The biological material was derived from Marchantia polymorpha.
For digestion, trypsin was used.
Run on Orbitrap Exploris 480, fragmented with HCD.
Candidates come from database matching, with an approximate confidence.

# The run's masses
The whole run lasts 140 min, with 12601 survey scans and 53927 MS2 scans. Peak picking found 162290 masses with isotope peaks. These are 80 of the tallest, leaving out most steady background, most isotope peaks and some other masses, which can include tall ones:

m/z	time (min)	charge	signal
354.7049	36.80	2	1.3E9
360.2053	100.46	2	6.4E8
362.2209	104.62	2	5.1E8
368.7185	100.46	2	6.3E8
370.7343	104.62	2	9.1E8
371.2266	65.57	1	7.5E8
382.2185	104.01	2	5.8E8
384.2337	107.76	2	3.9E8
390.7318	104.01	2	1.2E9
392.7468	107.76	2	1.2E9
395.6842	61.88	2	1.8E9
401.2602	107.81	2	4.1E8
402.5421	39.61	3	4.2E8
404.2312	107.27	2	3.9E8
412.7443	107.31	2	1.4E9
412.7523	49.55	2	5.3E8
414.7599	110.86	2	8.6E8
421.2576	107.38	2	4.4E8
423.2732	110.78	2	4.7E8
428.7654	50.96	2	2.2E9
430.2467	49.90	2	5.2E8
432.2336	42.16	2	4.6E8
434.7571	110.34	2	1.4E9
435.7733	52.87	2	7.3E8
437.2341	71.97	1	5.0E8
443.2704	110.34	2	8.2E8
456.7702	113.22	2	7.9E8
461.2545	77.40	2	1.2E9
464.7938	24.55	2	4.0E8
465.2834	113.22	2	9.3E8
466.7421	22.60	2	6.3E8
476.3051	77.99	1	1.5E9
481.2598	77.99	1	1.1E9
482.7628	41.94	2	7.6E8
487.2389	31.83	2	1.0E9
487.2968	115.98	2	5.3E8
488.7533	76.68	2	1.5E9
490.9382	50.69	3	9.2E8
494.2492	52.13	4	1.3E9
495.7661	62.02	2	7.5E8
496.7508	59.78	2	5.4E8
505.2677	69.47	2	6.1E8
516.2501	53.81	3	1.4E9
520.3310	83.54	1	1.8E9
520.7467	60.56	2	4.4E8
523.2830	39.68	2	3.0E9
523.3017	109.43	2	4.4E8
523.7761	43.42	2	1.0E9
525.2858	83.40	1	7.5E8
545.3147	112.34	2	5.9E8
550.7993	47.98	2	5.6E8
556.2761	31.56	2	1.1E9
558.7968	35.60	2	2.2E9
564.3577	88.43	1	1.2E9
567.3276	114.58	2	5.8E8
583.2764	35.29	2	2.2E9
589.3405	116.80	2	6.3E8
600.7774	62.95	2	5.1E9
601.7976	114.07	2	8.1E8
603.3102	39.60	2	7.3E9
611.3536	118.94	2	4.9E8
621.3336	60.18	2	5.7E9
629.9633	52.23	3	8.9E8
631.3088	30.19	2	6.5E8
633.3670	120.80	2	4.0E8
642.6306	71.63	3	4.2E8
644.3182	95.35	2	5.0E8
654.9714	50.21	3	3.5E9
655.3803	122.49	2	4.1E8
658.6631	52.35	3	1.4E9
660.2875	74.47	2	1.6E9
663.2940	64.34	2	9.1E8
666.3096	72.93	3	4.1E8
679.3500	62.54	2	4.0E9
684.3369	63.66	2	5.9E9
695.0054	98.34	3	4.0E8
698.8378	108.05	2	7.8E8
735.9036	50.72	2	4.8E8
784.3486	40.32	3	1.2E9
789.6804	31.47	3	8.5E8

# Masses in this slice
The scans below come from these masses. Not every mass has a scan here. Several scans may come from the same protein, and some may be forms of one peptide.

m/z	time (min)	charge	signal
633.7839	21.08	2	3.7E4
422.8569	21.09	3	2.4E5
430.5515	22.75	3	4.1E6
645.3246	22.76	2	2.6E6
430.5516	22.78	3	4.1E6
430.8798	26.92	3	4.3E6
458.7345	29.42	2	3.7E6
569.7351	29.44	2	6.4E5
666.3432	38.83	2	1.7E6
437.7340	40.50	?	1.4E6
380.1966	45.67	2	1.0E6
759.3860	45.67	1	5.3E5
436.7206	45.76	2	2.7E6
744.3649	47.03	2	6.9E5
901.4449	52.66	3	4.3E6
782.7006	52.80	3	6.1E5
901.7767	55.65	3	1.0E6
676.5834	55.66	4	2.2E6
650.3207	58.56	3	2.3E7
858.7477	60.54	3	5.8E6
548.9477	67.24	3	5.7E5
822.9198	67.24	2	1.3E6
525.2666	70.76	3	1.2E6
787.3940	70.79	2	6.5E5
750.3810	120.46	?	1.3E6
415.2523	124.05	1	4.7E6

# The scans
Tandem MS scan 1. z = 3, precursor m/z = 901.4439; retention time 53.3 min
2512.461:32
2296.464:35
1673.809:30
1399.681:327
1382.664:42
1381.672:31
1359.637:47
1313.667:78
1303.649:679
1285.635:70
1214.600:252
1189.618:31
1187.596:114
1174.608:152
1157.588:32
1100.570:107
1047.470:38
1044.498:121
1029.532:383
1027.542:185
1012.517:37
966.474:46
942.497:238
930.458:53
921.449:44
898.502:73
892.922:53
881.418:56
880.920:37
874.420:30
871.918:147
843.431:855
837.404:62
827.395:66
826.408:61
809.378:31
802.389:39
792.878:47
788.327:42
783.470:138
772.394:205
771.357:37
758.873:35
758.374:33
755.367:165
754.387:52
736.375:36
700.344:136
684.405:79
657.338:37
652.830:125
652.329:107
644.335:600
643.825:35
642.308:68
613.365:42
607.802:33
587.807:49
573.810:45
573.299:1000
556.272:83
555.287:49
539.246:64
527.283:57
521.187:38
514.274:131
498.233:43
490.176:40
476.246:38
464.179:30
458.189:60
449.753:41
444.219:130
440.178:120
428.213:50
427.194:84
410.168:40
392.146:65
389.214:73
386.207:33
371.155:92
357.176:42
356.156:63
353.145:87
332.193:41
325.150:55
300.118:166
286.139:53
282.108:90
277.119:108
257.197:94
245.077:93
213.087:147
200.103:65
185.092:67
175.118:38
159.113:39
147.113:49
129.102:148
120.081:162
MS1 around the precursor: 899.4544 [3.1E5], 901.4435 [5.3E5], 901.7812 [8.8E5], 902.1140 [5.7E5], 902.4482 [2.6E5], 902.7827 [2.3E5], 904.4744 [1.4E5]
Fragment annotation:
120.081 immonium F
129.102 b2(2+)
147.113 y1
185.092 int. PS
200.103 int. AQ
213.087 int. PD
245.077 int. DE
257.197 b2
277.119 int. EF
282.108 int. PDS-18
286.139 int. PTS
300.118 int. PDS
332.193 y3
356.156 int. PSGN
357.176 int. PTSA
371.155 int. PDSA
389.214 y4
392.146 int. DEF
427.194 int. PSGNA
428.213 int. PTSAA
449.753 b9(2+)
458.189 int. PDSAS
476.246 y5
514.274 b10(2+)
521.187 int. DEFE
527.283 int. PTSAAV
555.287 y6-18
556.272 y6-17
573.299 y6
587.807 b11(2+)
613.365 b6
644.335 y7
652.329 b12(2+)
652.830 b12(2+) M+1
684.405 b7
700.344 y15(2+)
754.387 y8-18
755.367 y8-17
758.374 b14(2+)
758.873 b14(2+) M+1
772.394 y8
783.470 b8
792.878 b15-18(2+)
826.408 y9-17
837.404 b16(2+)
843.431 y9
871.918 b17-18(2+)
880.920 b17(2+)
881.418 b17(2+) M+1
898.502 b9
921.449 b18-18(2+)
930.458 b18(2+)
942.497 y10
1027.542 b10
1029.532 y11
1100.570 y12
1157.588 b11-17
1174.608 b11
1187.596 y13
1285.635 b12-18
1303.649 b12
1381.672 y15-18
1382.664 y15-17
1399.681 y15
1673.809 b16
Best hit: KKPTSAAVDEFEPDSASVAQAPSGNAK
Estimated confidence: 99%
Other possibilities: nothing close
From: Eukaryotic translation initiation factor 5B (AXG93_4242s1090, A0A176VVP8)

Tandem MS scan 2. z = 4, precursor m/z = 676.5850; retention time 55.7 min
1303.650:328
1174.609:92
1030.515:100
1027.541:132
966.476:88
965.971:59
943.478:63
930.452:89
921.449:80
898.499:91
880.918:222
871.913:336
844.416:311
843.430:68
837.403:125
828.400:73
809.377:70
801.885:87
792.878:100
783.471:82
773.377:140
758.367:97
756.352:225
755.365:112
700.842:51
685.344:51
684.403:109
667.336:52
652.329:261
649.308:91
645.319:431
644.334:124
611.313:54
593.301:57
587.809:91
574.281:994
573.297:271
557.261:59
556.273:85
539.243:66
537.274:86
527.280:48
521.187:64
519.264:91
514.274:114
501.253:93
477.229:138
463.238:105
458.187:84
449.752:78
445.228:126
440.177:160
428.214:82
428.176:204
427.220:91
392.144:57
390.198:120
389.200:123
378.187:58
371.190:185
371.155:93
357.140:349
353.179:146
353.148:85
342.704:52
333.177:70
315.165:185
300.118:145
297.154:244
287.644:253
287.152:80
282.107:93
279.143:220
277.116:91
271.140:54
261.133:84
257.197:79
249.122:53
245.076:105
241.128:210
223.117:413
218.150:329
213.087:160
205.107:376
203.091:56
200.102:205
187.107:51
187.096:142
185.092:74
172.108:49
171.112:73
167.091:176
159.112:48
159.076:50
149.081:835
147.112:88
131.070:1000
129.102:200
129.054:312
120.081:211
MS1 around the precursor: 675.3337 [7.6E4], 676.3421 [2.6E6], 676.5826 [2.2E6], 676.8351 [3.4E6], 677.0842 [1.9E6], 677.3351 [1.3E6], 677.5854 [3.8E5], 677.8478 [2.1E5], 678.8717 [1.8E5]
Against scan 1, this peptide measures about 1.00 Da heavier. Recurring here: scan 1's b11(2+), b12, b12(2+), b14(2+), b16(2+), b17(2+), b18(2+) and y1. Shifted by that mass: scan 1's y8 to 773.377, y9 to 844.416, y10 to 943.478, y11 to 1030.515.
Fragment annotation:
120.081 immonium F
129.102 b2(2+)
147.112 y1
159.076 int. SA
159.112 int. SV-28
167.091 y3(2+)
171.112 int. AV
172.108 int. AQ-28
185.092 int. PS
187.107 int. SV
200.102 int. AQ
213.087 int. PD
218.150 y2
245.076 int. DE
249.122 int. EF-28
257.197 b2
271.140 int. AQA
277.116 int. EF
282.107 int. PDS-18
287.644 y6(2+)
297.154 int. QAP
300.118 int. PDS
315.165 y3-18
333.177 y3
342.704 b7(2+)
357.140 int. PSGN[+0.9840]
371.155 int. PDSA
378.187 y8-18(2+)
390.198 y4
392.144 int. DEF
428.176 int. PSGN[+0.9840]A
428.214 int. PTSAA
449.752 b9(2+)
458.187 int. PDSAS
463.238 y10-18(2+)
477.229 y5
514.274 b10(2+)
521.187 int. DEFE
527.280 int. PTSAAV
556.273 y6-18
557.261 y6-17
574.281 y6
587.809 b11(2+)
645.319 y7
652.329 b12(2+)
684.403 b7
755.365 y8-18
756.352 y8-17
758.367 b14(2+)
773.377 y8
783.471 b8
792.878 b15-18(2+)
801.885 b15(2+)
828.400 b16-18(2+)
837.403 b16(2+)
844.416 y9
871.913 b17-18(2+)
880.918 b17(2+)
898.499 b9
921.449 b18-18(2+)
930.452 b18(2+)
943.478 y10
965.971 b19(2+)
966.476 b19(2+) M+1
1027.541 b10
1030.515 y11
1174.609 b11
1303.650 b12
Best hit: KKPTSAAVDEFEPDSASVAQAPSGN[+0.9840]AK
Estimated confidence: 98%
Other possibilities: nothing close
From: Eukaryotic translation initiation factor 5B (AXG93_4242s1090, A0A176VVP8)

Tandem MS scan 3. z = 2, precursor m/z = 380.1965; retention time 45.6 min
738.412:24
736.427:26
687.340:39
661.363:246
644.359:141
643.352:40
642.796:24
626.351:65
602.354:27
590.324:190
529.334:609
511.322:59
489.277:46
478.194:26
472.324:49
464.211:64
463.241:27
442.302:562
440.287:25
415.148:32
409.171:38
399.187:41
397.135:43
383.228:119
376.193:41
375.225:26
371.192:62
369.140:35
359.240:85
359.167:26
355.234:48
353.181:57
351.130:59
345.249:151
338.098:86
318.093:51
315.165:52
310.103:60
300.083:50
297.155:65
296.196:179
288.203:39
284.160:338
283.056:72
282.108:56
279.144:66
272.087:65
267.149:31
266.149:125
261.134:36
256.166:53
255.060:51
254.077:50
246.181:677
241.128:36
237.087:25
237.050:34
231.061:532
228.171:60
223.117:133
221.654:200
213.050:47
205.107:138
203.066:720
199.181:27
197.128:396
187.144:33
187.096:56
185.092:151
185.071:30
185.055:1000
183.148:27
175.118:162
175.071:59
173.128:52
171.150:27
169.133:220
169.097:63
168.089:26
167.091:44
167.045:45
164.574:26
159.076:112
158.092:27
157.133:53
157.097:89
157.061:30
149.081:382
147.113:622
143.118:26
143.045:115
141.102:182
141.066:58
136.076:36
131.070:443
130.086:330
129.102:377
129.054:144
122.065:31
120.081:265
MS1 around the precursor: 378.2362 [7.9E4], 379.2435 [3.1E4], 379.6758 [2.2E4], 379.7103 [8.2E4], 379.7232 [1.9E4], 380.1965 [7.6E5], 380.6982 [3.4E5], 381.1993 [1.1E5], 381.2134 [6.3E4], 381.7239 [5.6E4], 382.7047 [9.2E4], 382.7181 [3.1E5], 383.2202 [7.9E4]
Fragment annotation:
129.102 y1-18
130.086 y1-17
147.113 y1
203.066 a2
213.050 b2-18
221.654 y4(2+)
228.171 y2-18
231.061 b2
246.181 y2
256.166 y5-18(2+)
266.149 int. SPV-18
284.160 int. SPV
296.196 int. PVV
300.083 b3-18
318.093 b3
345.249 y3
371.192 p-18(2+)
383.228 int. SPVV
397.135 b4-18
399.187 int. DSPV
415.148 b4
442.302 y4
511.322 y5-18
529.334 y5
626.351 y6-18
644.359 y6
Best hit: DDSPVVK
Estimated confidence: 99%
Other possibilities: nothing close
From: Uncharacterized protein (AXG93_1923s1010, A0A176VF35)

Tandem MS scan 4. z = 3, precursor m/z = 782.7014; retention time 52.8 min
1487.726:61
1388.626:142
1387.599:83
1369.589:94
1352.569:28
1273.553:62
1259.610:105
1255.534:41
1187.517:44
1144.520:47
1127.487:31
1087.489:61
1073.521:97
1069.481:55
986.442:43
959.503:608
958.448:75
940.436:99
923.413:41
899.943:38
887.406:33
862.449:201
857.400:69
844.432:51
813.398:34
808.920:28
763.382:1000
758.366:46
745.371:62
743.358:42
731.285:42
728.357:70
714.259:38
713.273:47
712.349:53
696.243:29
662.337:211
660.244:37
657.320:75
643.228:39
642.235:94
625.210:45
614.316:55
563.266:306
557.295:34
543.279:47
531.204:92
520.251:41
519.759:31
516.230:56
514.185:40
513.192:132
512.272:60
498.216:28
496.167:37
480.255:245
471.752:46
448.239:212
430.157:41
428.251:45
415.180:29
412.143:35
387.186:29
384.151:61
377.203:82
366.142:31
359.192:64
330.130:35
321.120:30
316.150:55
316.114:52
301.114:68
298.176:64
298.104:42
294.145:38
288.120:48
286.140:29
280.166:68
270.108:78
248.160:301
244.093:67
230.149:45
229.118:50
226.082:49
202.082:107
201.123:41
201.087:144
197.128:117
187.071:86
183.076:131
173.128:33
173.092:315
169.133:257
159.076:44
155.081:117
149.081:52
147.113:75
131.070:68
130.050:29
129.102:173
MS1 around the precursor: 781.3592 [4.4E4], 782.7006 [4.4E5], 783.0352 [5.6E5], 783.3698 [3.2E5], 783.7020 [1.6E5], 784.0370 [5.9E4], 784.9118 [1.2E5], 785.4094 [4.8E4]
Fragment annotation:
129.102 y1-18
147.113 y1
159.076 int. AS
169.133 int. PV-28
173.092 a2
173.128 int. VT-28
183.076 b2-18
187.071 int. EG
197.128 int. PV
201.087 b2
201.123 int. VT
202.082 int. SN
226.082 int. NE-18
229.118 int. VE
230.149 y2-18
244.093 int. NE
248.160 y2
270.108 b3-18
280.166 int. PVT-18
286.140 int. VEG
288.120 b3
298.104 int. EGE-18
298.176 int. PVT
301.114 int. GEN
316.114 int. EGE
316.150 int. TVD
330.130 int. EEA
359.192 y3-18
377.203 y3
384.151 b4-18
387.186 int. TVDA
415.180 int. VEGE
428.251 int. EAKV
430.157 int. EGEN
448.239 y4
480.255 y9(2+)
512.272 int. PVTVD
513.192 b5-18
531.204 b5
563.266 y5
642.235 b6-18
660.244 b6
662.337 y6
713.273 b7-18
714.259 b7-17
731.285 b7
745.371 y7-18
763.382 y7
844.432 y8-18
862.449 y8
899.943 y17-17(2+)
940.436 b9-18
958.448 b9
959.503 y9
1069.481 b10-18
1087.489 b10
1127.487 b11-17
1144.520 b11
1255.534 b12-18
1259.610 y12
1273.553 b12
1369.589 b13-18
1387.599 b13
1487.726 y14
Best hit: EASNEEAKVEGENPVTVDAETK
Estimated confidence: 99%
Other possibilities: nothing close
From: Cytochrome b5 heme-binding domain-containing protein (AXG93_4368s1010, A0A176VZI5)

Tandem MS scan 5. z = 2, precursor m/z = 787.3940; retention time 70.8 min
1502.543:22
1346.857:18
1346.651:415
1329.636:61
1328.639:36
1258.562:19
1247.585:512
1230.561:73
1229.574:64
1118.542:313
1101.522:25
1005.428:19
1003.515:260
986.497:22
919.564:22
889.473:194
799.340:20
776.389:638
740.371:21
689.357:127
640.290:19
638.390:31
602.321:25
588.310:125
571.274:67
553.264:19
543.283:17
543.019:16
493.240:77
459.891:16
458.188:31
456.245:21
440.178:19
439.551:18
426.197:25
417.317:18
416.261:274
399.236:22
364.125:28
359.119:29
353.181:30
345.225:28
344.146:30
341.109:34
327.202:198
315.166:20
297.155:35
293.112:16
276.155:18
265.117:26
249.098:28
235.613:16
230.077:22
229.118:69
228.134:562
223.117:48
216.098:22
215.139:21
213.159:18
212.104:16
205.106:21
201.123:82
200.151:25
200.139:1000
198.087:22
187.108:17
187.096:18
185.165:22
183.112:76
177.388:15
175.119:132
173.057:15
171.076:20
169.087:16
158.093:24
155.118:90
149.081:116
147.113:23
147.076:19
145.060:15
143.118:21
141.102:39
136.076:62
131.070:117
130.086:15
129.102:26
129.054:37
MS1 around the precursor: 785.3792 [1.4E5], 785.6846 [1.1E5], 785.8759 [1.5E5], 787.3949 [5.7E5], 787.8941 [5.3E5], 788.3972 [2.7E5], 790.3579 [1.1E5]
Fragment annotation:
145.060 int. GD-28
158.093 y1-17
173.057 int. GD
175.119 y1
183.112 int. IS-18
185.165 int. IV-28
200.139 a2
201.123 int. IS
213.159 int. IV
228.134 b2
229.118 int. VE
230.077 int. DN
297.155 int. NIS-18
315.166 int. NIS
327.202 b3
341.109 int. EDN-18
344.146 int. VED
345.225 y3
359.119 int. EDN
399.236 y4-17
416.261 y4
456.245 b4
458.188 int. VEDN
553.264 b5-18
571.274 b5
588.310 y6
689.357 y7
776.389 y8
889.473 y9
1003.515 y10
1101.522 y11-17
1118.542 y11
1229.574 b12
1230.561 y12-17
1247.585 y12
1328.639 y13-18
1329.636 y13-17
1346.651 y13
Best hit: NIVEDNISTGDAGLR
Estimated confidence: 99%
Other possibilities: nothing close
From: Uncharacterized protein (Mp_1g10040, A0AAF6ANH6)

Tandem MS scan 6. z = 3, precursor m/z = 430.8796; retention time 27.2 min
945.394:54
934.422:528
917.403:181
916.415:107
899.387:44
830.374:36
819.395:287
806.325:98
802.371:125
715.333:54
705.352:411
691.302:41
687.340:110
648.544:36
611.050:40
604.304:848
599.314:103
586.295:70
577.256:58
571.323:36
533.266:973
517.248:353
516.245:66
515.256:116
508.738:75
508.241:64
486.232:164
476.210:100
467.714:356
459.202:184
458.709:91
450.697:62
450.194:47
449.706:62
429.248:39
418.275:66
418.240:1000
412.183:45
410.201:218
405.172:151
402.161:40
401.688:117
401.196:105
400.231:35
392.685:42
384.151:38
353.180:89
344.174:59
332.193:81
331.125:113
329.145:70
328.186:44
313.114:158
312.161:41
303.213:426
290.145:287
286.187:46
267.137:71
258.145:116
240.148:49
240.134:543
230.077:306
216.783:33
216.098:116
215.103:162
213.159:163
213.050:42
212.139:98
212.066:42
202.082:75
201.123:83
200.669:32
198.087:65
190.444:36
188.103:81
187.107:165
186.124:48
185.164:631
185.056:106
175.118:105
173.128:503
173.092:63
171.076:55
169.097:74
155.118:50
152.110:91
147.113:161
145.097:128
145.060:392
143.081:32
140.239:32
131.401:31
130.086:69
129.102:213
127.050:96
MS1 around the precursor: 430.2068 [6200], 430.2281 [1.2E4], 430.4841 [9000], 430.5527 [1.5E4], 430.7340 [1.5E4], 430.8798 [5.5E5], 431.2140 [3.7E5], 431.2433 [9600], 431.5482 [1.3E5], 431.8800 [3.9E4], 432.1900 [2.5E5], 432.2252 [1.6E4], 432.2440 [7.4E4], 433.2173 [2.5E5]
Fragment annotation:
152.110 y2(2+)
175.118 y1
286.187 y2-17
303.213 y2
344.174 y6-18(2+)
353.180 y6(2+)
516.245 y10-18(2+)
586.295 y5-18
604.304 y5
705.352 y6
Best hit: AVASEGATN[+0.9840]DAKR
Estimated confidence: 75%
Other possibilities: AVSAEGATN[+0.9840]DAKR (15%)
The peaks leave doubt about the order of one residue pair.
From: Pantothenate kinase 2 (Mp_3g24740, A0AAF6B4G1), if the peptide is right

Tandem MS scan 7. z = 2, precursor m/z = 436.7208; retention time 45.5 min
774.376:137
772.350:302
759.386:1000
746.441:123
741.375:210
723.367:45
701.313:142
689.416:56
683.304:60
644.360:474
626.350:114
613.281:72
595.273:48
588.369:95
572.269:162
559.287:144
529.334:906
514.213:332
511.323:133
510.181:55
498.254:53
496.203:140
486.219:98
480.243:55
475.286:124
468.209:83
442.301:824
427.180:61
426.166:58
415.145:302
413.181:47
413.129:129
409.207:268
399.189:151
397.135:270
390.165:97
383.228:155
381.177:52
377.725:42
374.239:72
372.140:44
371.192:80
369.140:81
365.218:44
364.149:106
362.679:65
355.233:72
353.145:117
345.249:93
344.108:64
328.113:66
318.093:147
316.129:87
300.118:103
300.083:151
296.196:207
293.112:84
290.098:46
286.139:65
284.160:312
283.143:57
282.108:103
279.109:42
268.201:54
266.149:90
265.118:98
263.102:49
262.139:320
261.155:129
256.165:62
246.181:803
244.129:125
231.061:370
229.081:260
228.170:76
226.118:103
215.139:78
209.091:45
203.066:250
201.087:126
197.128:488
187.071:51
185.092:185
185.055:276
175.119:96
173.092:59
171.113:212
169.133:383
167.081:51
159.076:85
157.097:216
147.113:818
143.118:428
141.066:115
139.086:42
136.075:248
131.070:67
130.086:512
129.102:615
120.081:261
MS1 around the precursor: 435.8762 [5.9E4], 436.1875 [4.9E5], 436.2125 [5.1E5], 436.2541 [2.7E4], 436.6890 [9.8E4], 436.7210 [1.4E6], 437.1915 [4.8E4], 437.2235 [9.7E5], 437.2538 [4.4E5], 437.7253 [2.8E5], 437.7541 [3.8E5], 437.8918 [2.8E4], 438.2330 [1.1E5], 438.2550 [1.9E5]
Against scan 3, this peptide measures about 113.05 Da heavier. The peaks in common include scan 3's y1, y2, y3, y4, y5 and y6. Moved by the same mass: scan 3's b2 to 344.108 (b3 here).
Fragment annotation:
129.102 y1-18
130.086 y1-17
147.113 y1
201.087 a2
228.170 y2-18
229.081 b2
246.181 y2
256.165 y5-18(2+)
266.149 int. SPV-18
282.108 int. DSP-18
284.160 int. SPV
296.196 int. PVV
300.083 int. DDS-18
300.118 int. DSP
318.093 int. DDS
344.108 b3
345.249 y3
371.192 y7-18(2+)
383.228 int. SPVV
399.189 int. DSPV
413.129 b4-18
415.145 int. DDSP
442.301 y4
510.181 b5-18
511.323 y5-18
529.334 y5
626.350 y6-18
644.360 y6
741.375 y7-18
759.386 y7
Best hit: [+42.0106]-ADDSPVVK
Estimated confidence: 99%
Other possibilities: nothing close
From: Uncharacterized protein (AXG93_1923s1010, A0A176VF35)
Further peaks fit a co-eluting peptide: VAEYFDK (2+), giving b2 171.113, y2 262.139, y3 409.207, y4 572.269, y5 701.313, y6 772.350

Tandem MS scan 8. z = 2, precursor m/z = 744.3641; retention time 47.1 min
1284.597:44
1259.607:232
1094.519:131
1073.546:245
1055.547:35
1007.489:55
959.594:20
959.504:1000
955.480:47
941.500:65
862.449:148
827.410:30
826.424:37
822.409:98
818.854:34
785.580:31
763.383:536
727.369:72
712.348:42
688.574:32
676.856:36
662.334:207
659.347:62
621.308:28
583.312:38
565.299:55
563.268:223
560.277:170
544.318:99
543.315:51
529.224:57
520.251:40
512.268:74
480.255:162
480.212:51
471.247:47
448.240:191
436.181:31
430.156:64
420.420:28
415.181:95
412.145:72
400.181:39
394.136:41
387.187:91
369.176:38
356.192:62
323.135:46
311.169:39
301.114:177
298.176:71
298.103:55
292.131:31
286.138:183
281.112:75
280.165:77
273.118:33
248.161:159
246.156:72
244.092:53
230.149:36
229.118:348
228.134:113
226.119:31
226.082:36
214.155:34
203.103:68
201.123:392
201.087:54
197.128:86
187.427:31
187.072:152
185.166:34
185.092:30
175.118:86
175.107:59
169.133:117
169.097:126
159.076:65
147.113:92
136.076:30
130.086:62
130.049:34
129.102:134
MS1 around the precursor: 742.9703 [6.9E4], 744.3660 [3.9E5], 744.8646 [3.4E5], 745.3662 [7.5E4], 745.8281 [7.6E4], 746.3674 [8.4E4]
Against scan 4, the neutral mass is about 858.37 Da lighter. Recurring here: scan 4's y4, y5, y6, y7, y8, y9, y9(2+) and y12. Moved by the same mass: that scan's b10 to 229.118 (b2 here), b12 to 415.181 (b4 here), b13 to 529.224 (b5 here).
Fragment annotation:
129.102 y1-18
130.086 y1-17
147.113 y1
159.076 int. EG-28
169.133 int. PV-28
187.072 int. EG
197.128 int. PV
201.087 int. AE
201.123 a2
226.082 int. EN-18
229.118 b2
230.149 y2-18
244.092 int. EN
248.161 y2
280.165 int. PVT-18
286.138 b3
298.176 int. PVT
301.114 int. GEN
311.169 int. NPV
387.187 a4
415.181 b4
430.156 int. EGEN
448.240 y4
471.247 y9-18(2+)
480.255 y9(2+)
512.268 int. PVTVD
529.224 b5
563.268 y5
583.312 int. PVTVDA
621.308 y12-18(2+)
662.334 y6
763.383 y7
862.449 y8
941.500 y9-18
959.504 y9
1073.546 y10
1259.607 y12
Best hit: VEGENPVTVDAETK
Estimated confidence: 99%
Other possibilities: nothing close
From: Cytochrome b5 heme-binding domain-containing protein (AXG93_4368s1010, A0A176VZI5)

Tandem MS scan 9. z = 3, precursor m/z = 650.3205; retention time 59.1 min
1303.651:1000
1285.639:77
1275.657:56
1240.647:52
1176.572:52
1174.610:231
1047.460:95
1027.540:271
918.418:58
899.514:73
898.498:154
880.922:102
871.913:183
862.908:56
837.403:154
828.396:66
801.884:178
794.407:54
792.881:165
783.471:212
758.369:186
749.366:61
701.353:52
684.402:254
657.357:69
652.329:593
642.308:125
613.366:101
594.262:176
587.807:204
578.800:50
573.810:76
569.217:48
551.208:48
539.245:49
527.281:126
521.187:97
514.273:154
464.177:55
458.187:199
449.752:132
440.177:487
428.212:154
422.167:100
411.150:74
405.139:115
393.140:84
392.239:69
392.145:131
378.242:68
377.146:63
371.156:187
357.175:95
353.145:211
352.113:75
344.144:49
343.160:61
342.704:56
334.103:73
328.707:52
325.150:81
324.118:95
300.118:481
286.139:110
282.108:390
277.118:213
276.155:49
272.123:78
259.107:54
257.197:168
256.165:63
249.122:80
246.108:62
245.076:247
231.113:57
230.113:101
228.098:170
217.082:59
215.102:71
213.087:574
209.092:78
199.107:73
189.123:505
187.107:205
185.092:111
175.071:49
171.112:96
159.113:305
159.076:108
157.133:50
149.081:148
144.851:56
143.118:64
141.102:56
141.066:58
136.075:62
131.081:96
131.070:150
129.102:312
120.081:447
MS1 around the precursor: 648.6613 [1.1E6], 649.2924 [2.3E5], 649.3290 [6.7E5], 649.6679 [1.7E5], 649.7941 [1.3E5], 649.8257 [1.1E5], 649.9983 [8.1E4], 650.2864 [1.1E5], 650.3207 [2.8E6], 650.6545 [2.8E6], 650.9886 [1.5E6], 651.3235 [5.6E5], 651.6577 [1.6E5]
Against scan 1, this peptide measures about 753.37 Da lighter. Shared peaks include that scan's b10(2+), b11, b11(2+), b12, b12(2+), b14(2+), b16(2+) and b17(2+). Moved by the same mass: that scan's y10 to 189.123 (y2 here), y11 to 276.155 (y3 here).
Fragment annotation:
120.081 immonium F
129.102 b2(2+)
131.081 int. SA-28
141.066 int. SA-18
159.076 int. SA
159.113 int. SV-28
171.112 y2-18
185.092 int. PD-28
187.107 int. SV
189.123 y2
199.107 int. PT
213.087 int. PD
215.102 int. VD
217.082 int. DE-28
228.098 int. SAS-18
230.113 int. SAA
245.076 int. DE
246.108 int. SAS
249.122 int. EF-28
257.197 b2
259.107 int. EF-18
276.155 y3
277.118 int. EF
282.108 int. PDS-18
286.139 int. PTS
300.118 int. PDS
342.704 b7(2+)
344.144 int. VDE
357.175 int. PTSA
371.156 int. PDSA
392.145 int. DEF
392.239 b8(2+)
428.212 int. PTSAA
449.752 b9(2+)
458.187 int. PDSAS
514.273 b10(2+)
521.187 int. DEFE
527.281 int. PTSAAV
578.800 b11-18(2+)
587.807 b11(2+)
613.366 b6
652.329 b12(2+)
684.402 b7
749.366 b14-18(2+)
758.369 b14(2+)
783.471 b8
792.881 b15-18(2+)
801.884 b15(2+)
828.396 b16-18(2+)
837.403 b16(2+)
871.913 b17-18(2+)
880.922 b17(2+)
898.498 b9
1027.540 b10
1174.610 b11
1275.657 a12
1285.639 b12-18
1303.651 b12
Best hit: KKPTSAAVDEFEPDSASVA
Estimated confidence: 99%
Other possibilities: nothing close
From: Eukaryotic translation initiation factor 5B (AXG93_4242s1090, A0A176VVP8)

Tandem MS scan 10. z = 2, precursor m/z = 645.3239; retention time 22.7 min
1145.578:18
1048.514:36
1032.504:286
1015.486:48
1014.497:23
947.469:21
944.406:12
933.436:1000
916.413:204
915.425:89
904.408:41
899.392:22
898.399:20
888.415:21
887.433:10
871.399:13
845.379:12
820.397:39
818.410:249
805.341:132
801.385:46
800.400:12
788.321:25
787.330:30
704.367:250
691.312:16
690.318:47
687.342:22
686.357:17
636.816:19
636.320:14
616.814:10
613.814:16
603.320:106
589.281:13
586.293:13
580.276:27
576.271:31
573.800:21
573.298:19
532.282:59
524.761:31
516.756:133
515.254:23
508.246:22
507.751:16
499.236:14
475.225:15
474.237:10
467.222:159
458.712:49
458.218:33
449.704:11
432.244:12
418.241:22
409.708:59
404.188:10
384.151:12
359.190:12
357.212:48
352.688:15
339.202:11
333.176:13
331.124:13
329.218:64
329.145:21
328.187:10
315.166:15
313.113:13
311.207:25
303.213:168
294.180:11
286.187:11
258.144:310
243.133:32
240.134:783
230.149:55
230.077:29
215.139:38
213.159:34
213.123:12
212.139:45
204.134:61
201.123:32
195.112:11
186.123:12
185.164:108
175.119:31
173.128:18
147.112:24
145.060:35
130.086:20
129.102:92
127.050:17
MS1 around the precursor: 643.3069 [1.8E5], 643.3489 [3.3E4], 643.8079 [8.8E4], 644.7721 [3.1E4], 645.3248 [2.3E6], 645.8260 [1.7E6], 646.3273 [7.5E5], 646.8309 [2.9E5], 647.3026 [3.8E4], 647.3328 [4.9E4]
Fragment annotation:
175.119 y1
286.187 y2-17
303.213 y2
352.688 y6(2+)
458.218 b5
515.254 b6
524.761 y10(2+)
586.293 b7
603.320 y5
636.320 p-18(2+)
636.816 p-17(2+)
686.357 y6-18
687.342 b8
704.367 y6
801.385 b9
888.415 a10
898.399 b10-18
899.392 b10-17
916.413 b10
1048.514 y10
Best hit: AVASEGATNDAKR
Estimated confidence: 95%
Other possibilities: nothing close
From: Pantothenate kinase 2 (Mp_3g24740, A0AAF6B4G1)

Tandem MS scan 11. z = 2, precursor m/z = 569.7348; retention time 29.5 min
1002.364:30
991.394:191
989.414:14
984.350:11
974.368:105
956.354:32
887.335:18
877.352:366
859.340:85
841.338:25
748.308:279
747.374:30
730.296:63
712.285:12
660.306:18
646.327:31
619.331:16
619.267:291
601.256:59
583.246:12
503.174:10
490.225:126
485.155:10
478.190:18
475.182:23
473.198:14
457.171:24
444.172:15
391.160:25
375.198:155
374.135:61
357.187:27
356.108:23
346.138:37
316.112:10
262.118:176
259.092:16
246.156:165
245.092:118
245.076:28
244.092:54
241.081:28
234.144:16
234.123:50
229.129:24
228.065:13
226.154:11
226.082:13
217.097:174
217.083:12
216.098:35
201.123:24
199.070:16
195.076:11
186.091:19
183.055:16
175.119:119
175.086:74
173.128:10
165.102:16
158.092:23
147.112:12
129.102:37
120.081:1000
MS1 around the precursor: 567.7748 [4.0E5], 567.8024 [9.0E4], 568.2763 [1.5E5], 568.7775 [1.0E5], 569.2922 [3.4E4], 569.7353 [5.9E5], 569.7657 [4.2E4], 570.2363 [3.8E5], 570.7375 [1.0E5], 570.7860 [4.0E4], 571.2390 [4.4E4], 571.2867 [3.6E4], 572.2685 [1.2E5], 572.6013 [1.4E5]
Fragment annotation:
120.081 immonium F
158.092 y1-17
175.119 y1
216.098 int. NE-28
217.083 int. ED-28
226.082 int. NE-18
229.129 y2-17
234.123 a2
241.081 int. EE-18
244.092 int. NE
245.076 int. ED
245.092 b2-17
246.156 y2
259.092 int. EE
262.118 b2
316.112 int. DEA
357.187 y3-18
374.135 b3-17
375.198 y3
391.160 b3
473.198 y4-17
490.225 y4
503.174 b4-17
601.256 y5-18
619.267 y5
730.296 y6-18
748.308 y6
859.340 y7-18
877.352 y7
974.368 y8-17
991.394 y8
Best hit: FNEEEDEAR
Estimated confidence: 99%
Other possibilities: nothing close
From: RNA helicase (Mp_1g06750, A0AAF6AMB0)

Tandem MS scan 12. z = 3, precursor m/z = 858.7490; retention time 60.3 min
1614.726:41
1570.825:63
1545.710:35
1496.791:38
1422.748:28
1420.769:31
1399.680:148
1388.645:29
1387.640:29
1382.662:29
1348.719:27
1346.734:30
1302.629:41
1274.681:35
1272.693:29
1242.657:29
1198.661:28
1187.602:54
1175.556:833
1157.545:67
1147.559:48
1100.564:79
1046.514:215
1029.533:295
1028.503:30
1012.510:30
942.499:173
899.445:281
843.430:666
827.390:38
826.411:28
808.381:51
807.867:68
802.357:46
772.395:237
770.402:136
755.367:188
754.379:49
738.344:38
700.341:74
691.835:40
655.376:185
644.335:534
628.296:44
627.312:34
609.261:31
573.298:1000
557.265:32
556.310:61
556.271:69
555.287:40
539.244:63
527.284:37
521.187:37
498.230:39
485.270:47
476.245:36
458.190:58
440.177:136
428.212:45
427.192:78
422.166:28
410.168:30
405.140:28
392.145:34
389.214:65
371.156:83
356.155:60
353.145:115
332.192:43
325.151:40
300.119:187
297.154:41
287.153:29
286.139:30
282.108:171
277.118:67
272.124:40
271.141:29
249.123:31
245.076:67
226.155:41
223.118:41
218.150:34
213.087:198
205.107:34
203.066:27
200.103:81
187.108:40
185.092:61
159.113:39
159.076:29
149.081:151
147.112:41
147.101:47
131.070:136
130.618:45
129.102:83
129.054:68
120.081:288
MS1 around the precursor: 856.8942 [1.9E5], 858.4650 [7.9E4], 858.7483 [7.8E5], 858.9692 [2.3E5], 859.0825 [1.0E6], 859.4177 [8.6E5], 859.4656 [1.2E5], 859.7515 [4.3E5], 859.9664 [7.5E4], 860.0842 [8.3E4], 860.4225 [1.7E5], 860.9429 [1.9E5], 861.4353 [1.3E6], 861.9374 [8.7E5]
Against scan 1, the neutral mass is about 128.08 Da lighter. Recurring here: scan 1's y8, y9, y10, y11, y12, y13, y15 and y15(2+). Moved by the same mass: that scan's b6 to 485.270 (b5 here), b7 to 556.310 (b6 here), b8 to 655.376 (b7 here), b9 to 770.402 (b8 here), b10 to 899.445 (b9 here).
Fragment annotation:
120.081 immonium F
129.102 y1-18
147.112 y1
159.076 int. SA
159.113 int. SV-28
185.092 int. PS
187.108 int. SV
200.103 int. AQ
203.066 int. DS
213.087 int. PD
218.150 y2
226.155 b2
245.076 int. DE
249.123 int. EF-28
271.141 int. AQA
277.118 int. EF
282.108 int. PDS-18
286.139 int. PTS
287.153 y6(2+)
297.154 int. QAP
300.119 int. PDS
332.192 y3
356.155 int. PSGN
371.156 int. PDSA
389.214 y4
392.145 int. DEF
427.192 int. PSGNA
428.212 int. PTSAA
458.190 int. PDSAS
476.245 y5
485.270 b5
521.187 int. DEFE
527.284 int. PTSAAV
555.287 y6-18
556.271 y6-17
556.310 b6
573.298 y6
627.312 y7-17
628.296 b12-17(2+)
644.335 y7
655.376 b7
691.835 y15-17(2+)
700.341 y15(2+)
754.379 y8-18
755.367 y8-17
770.402 b8
772.395 y8
807.867 b16-18(2+)
826.411 y9-17
843.430 y9
899.445 b9
942.499 y10
1012.510 y11-17
1028.503 b10-18
1029.533 y11
1046.514 b10
1100.564 y12
1147.559 a11
1157.545 b11-18
1175.556 b11
1187.602 y13
1302.629 y14
1382.662 y15-17
1387.640 b13
1388.645 b13 M+1
1399.680 y15
1545.710 b15
1614.726 b16-18
Best hit: KPTSAAVDEFEPDSASVAQAPSGNAK
Estimated confidence: 99%
Other possibilities: nothing close
From: Eukaryotic translation initiation factor 5B (AXG93_4242s1090, A0A176VVP8)

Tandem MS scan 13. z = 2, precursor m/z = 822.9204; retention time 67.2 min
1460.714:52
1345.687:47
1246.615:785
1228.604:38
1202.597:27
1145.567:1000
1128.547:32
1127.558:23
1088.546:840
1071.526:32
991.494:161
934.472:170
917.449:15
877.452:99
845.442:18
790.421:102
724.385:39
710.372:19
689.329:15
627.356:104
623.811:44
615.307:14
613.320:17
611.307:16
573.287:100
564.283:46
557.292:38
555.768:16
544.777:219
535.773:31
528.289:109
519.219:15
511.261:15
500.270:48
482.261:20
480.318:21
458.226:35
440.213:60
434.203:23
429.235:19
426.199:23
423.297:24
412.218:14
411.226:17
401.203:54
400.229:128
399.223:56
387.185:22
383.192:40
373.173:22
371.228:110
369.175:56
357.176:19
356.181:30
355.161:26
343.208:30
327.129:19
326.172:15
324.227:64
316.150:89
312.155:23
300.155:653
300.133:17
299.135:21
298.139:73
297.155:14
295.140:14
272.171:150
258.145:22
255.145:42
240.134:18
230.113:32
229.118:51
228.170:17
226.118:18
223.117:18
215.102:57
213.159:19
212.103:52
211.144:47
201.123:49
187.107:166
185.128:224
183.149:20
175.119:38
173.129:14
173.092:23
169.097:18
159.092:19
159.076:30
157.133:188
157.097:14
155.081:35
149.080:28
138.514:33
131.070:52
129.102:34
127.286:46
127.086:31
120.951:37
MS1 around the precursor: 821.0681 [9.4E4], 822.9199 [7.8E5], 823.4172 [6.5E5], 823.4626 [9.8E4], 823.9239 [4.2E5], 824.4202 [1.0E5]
Fragment annotation:
127.086 int. GP-28
155.081 int. GP
157.133 a2
159.076 int. TG
169.097 int. AP
173.129 int. VT-28
175.119 y1
185.128 b2
187.107 int. DV-28
201.123 int. VT
212.103 int. GPG
215.102 int. DV
226.118 int. GAP
229.118 int. LD
240.134 int. VTG-18
255.145 y2-17
258.145 int. VTG
272.171 y2
298.139 int. DVT-18
299.135 int. PGGS
300.155 b3
316.150 int. DVT
343.208 y3
371.228 a4
373.173 int. DVTG
399.223 b4
400.229 y4
429.235 int. LDVT
482.261 b5-18
500.270 b5
511.261 y5-17
528.289 y5
535.773 y11-18(2+)
544.777 y11(2+)
557.292 b6
564.283 y12-18(2+)
573.287 y12(2+)
623.811 y13(2+)
627.356 y6
790.421 y7
877.452 y8
917.449 y9-17
934.472 y9
991.494 y10
1071.526 y11-17
1088.546 y11
1127.558 y12-18
1128.547 y12-17
1145.567 y12
1246.615 y13
1345.687 y14
1460.714 y15
Best hit: ALDVTGPGGSYVQGAPR
Estimated confidence: 99%
Other possibilities: nothing close
From: Uncharacterized protein (AXG93_1923s1010, A0A176VF35)

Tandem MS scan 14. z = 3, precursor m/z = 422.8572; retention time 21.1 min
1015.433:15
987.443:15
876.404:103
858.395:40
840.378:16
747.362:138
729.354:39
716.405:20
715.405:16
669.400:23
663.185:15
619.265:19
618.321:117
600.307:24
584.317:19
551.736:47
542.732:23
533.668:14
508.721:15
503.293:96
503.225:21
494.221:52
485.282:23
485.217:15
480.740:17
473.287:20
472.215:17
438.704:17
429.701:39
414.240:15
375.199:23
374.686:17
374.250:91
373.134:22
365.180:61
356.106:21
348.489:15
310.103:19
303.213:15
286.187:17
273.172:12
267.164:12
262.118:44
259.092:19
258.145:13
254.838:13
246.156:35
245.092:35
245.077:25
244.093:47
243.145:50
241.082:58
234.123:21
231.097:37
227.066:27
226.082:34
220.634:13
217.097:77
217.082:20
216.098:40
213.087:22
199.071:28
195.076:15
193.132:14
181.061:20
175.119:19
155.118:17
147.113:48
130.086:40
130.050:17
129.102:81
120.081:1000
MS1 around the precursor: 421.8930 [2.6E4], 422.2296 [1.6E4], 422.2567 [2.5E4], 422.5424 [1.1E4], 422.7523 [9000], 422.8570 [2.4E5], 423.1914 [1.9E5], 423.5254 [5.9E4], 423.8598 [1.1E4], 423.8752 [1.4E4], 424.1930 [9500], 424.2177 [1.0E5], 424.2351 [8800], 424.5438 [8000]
Relative to scan 11, the neutral mass is about 128.09 Da heavier. Recurring here: scan 11's b2. Shifted by that mass: scan 11's y1 to 303.213 (y2 here), y2 to 374.250 (y3 here), y3 to 503.293 (y4 here), y4 to 618.321 (y5 here), y5 to 747.362 (y6 here).
Fragment annotation:
120.081 immonium F
129.102 y1-18
130.086 y1-17
147.113 y1
216.098 int. NE-28
217.082 int. ED-28
226.082 int. NE-18
227.066 int. ED-18
231.097 int. EE-28
234.123 a2
241.082 int. EE-18
243.145 y4-18(2+)
244.093 int. NE
245.077 int. ED
245.092 b2-17
259.092 int. EE
262.118 b2
286.187 y2-17
303.213 y2
365.180 y6-18(2+)
373.134 int. NEE
374.250 y3
429.701 y7-18(2+)
438.704 y7(2+)
472.215 int. DEAR
485.282 y4-18
494.221 y8-18(2+)
503.225 y8(2+)
503.293 y4
600.307 y5-18
618.321 y5
729.354 y6-18
747.362 y6
858.395 y7-18
876.404 y7
987.443 y8-18
Best hit: FNEEEDEARK
Estimated confidence: 99%
Other possibilities: nothing close
From: RNA helicase (Mp_1g06750, A0AAF6AMB0)

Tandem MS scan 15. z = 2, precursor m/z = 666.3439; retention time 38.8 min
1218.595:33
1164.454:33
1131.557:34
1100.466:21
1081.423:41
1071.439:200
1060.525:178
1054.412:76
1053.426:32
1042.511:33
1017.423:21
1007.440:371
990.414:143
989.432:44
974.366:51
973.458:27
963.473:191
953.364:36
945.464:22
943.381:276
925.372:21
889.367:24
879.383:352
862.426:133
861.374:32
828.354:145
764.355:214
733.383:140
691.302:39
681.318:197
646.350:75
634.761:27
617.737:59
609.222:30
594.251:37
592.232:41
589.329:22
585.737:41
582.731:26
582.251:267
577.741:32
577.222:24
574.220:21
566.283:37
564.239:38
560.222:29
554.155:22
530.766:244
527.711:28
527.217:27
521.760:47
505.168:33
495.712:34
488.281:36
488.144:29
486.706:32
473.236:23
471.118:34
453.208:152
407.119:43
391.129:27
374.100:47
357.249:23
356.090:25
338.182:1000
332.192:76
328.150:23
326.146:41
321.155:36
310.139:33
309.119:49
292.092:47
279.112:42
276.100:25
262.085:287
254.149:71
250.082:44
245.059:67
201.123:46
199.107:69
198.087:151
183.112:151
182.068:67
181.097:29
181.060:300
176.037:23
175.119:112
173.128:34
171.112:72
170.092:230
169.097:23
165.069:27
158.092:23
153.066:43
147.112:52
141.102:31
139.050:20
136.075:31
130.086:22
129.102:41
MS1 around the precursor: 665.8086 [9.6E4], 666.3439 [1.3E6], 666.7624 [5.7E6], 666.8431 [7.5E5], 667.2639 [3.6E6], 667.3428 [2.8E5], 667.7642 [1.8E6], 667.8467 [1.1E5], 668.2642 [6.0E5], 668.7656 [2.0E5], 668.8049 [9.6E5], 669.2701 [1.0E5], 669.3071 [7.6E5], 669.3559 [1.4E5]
Fragment annotation:
129.102 y1-18
130.086 y1-17
147.112 y1
173.128 a2
183.112 b2-18
201.123 b2
254.149 b3-18
310.139 int. PTE-18
328.150 int. PTE
332.192 y3
473.236 y10-18(2+)
488.281 y5
521.760 y11-18(2+)
530.766 y11(2+)
566.283 y12(2+)
589.329 y6
646.350 y7
733.383 y8
862.426 y9
945.464 y10-18
963.473 y10
1042.511 y11-18
1060.525 y11
1131.557 y12
1218.595 y13
Best hit: LSAPTESGTGVGQK
Estimated confidence: 99%
Other possibilities: nothing close
From: RNA helicase (Mp_1g06750, A0AAF6AMB0)
Further peaks fit a co-eluting peptide: NM[+15.9949]QDM[+15.9949]VEDYR (2+), giving y1 175.119, b2 262.085, y2 338.182, y3 453.208, b4 505.168, y4 582.251, y5 681.318, y6 828.354, y7 943.381, y8 1071.439

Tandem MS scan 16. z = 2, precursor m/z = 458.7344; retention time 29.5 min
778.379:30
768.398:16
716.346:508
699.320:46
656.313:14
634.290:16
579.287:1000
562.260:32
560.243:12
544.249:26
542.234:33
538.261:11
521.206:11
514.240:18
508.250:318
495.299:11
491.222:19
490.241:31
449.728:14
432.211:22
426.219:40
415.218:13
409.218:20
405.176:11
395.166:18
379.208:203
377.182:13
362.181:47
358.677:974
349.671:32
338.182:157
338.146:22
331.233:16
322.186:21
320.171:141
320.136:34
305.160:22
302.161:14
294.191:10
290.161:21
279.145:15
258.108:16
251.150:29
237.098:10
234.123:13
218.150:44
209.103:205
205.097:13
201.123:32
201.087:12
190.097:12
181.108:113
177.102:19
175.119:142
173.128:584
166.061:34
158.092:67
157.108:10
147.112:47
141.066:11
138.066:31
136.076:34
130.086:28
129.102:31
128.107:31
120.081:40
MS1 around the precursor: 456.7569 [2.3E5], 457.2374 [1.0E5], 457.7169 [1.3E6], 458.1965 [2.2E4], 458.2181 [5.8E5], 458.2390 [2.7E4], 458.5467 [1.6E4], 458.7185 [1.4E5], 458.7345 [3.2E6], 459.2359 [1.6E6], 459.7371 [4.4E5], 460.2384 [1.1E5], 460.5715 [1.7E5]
Fragment annotation:
120.081 immonium F
157.108 y1-18
158.092 y1-17
173.128 a2
175.119 y1
177.102 int. GF-28
181.108 int. HA-28
201.087 int. AE
201.123 b2
205.097 int. GF
209.103 int. HA
251.150 int. IH
258.108 int. AEG
305.160 y2-17
320.136 int. HAE-18
320.171 b3-18
322.186 y2
338.146 int. HAE
338.182 b3
349.671 y6-18(2+)
358.677 y6(2+)
362.181 y3-17
379.208 y3
395.166 int. HAEG
405.176 int. AEGF
409.218 b4
415.218 y7(2+)
449.728 p-18(2+)
490.241 y4-18
491.222 y4-17
508.250 y4
538.261 b5
562.260 y5-17
579.287 y5
699.320 y6-17
716.346 y6
Best hit: SIHAEGFR
Estimated confidence: 99%
Other possibilities: nothing close
From: Uncharacterized protein (AXG93_1923s1010, A0A176VF35)

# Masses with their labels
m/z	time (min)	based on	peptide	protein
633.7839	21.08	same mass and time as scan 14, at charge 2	FNEEEDEARK	RNA helicase (A0AAF6AMB0)
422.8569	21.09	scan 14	FNEEEDEARK	RNA helicase (A0AAF6AMB0)
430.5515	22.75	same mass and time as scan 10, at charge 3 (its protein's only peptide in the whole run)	AVASEGATNDAKR	Pantothenate kinase 2 (A0AAF6B4G1) (rests on one peptide)
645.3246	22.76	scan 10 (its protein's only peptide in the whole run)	AVASEGATNDAKR	Pantothenate kinase 2 (A0AAF6B4G1) (rests on one peptide)
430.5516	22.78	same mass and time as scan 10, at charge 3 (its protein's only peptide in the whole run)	AVASEGATNDAKR	Pantothenate kinase 2 (A0AAF6B4G1) (rests on one peptide)
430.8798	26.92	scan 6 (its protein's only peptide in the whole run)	AVASEGATN[+0.9840]DAKR (uncertain)	Pantothenate kinase 2 (A0AAF6B4G1), if the peptide is right (rests on one peptide)
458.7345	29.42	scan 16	SIHAEGFR	Uncharacterized protein (A0A176VF35)
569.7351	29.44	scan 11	FNEEEDEAR	RNA helicase (A0AAF6AMB0)
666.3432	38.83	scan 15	LSAPTESGTGVGQK	RNA helicase (A0AAF6AMB0)
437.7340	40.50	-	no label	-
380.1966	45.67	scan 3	DDSPVVK	Uncharacterized protein (A0A176VF35)
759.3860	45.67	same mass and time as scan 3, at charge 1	DDSPVVK	Uncharacterized protein (A0A176VF35)
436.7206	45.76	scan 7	[+42.0106]-ADDSPVVK	Uncharacterized protein (A0A176VF35)
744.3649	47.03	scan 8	VEGENPVTVDAETK	Cytochrome b5 heme-binding domain-containing protein (A0A176VZI5)
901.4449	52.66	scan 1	KKPTSAAVDEFEPDSASVAQAPSGNAK	Eukaryotic translation initiation factor 5B (A0A176VVP8)
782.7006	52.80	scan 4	EASNEEAKVEGENPVTVDAETK	Cytochrome b5 heme-binding domain-containing protein (A0A176VZI5)
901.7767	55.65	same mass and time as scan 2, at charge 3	KKPTSAAVDEFEPDSASVAQAPSGN[+0.9840]AK	Eukaryotic translation initiation factor 5B (A0A176VVP8)
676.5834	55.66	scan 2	KKPTSAAVDEFEPDSASVAQAPSGN[+0.9840]AK	Eukaryotic translation initiation factor 5B (A0A176VVP8)
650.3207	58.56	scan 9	KKPTSAAVDEFEPDSASVA	Eukaryotic translation initiation factor 5B (A0A176VVP8)
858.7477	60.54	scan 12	KPTSAAVDEFEPDSASVAQAPSGNAK	Eukaryotic translation initiation factor 5B (A0A176VVP8)
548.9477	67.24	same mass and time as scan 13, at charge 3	ALDVTGPGGSYVQGAPR	Uncharacterized protein (A0A176VF35)
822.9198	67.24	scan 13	ALDVTGPGGSYVQGAPR	Uncharacterized protein (A0A176VF35)
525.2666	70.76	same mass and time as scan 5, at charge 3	NIVEDNISTGDAGLR	Uncharacterized protein (A0AAF6ANH6)
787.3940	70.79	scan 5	NIVEDNISTGDAGLR	Uncharacterized protein (A0AAF6ANH6)
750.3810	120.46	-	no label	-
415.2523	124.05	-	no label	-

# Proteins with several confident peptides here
- Scans 1, 2, 9 and 12: 3 peptides of Eukaryotic translation initiation factor 5B (AXG93_4242s1090, A0A176VVP8). These scans cover residues 4-30 of its 1601 residues.
- Scans 3, 7, 13 and 16: 4 peptides of Uncharacterized protein (AXG93_1923s1010, A0A176VF35). These scans cover residues 2-9, 41-48 and 70-86 of its 217 residues.
- Scans 4 and 8: 2 peptides of Cytochrome b5 heme-binding domain-containing protein (AXG93_4368s1010, A0A176VZI5). These scans cover residues 175-196 of its 199 residues.
- Scans 11, 14 and 15: 3 peptides of RNA helicase (Mp_1g06750, A0AAF6AMB0). These scans cover residues 398-411 and 942-951 of its 1242 residues.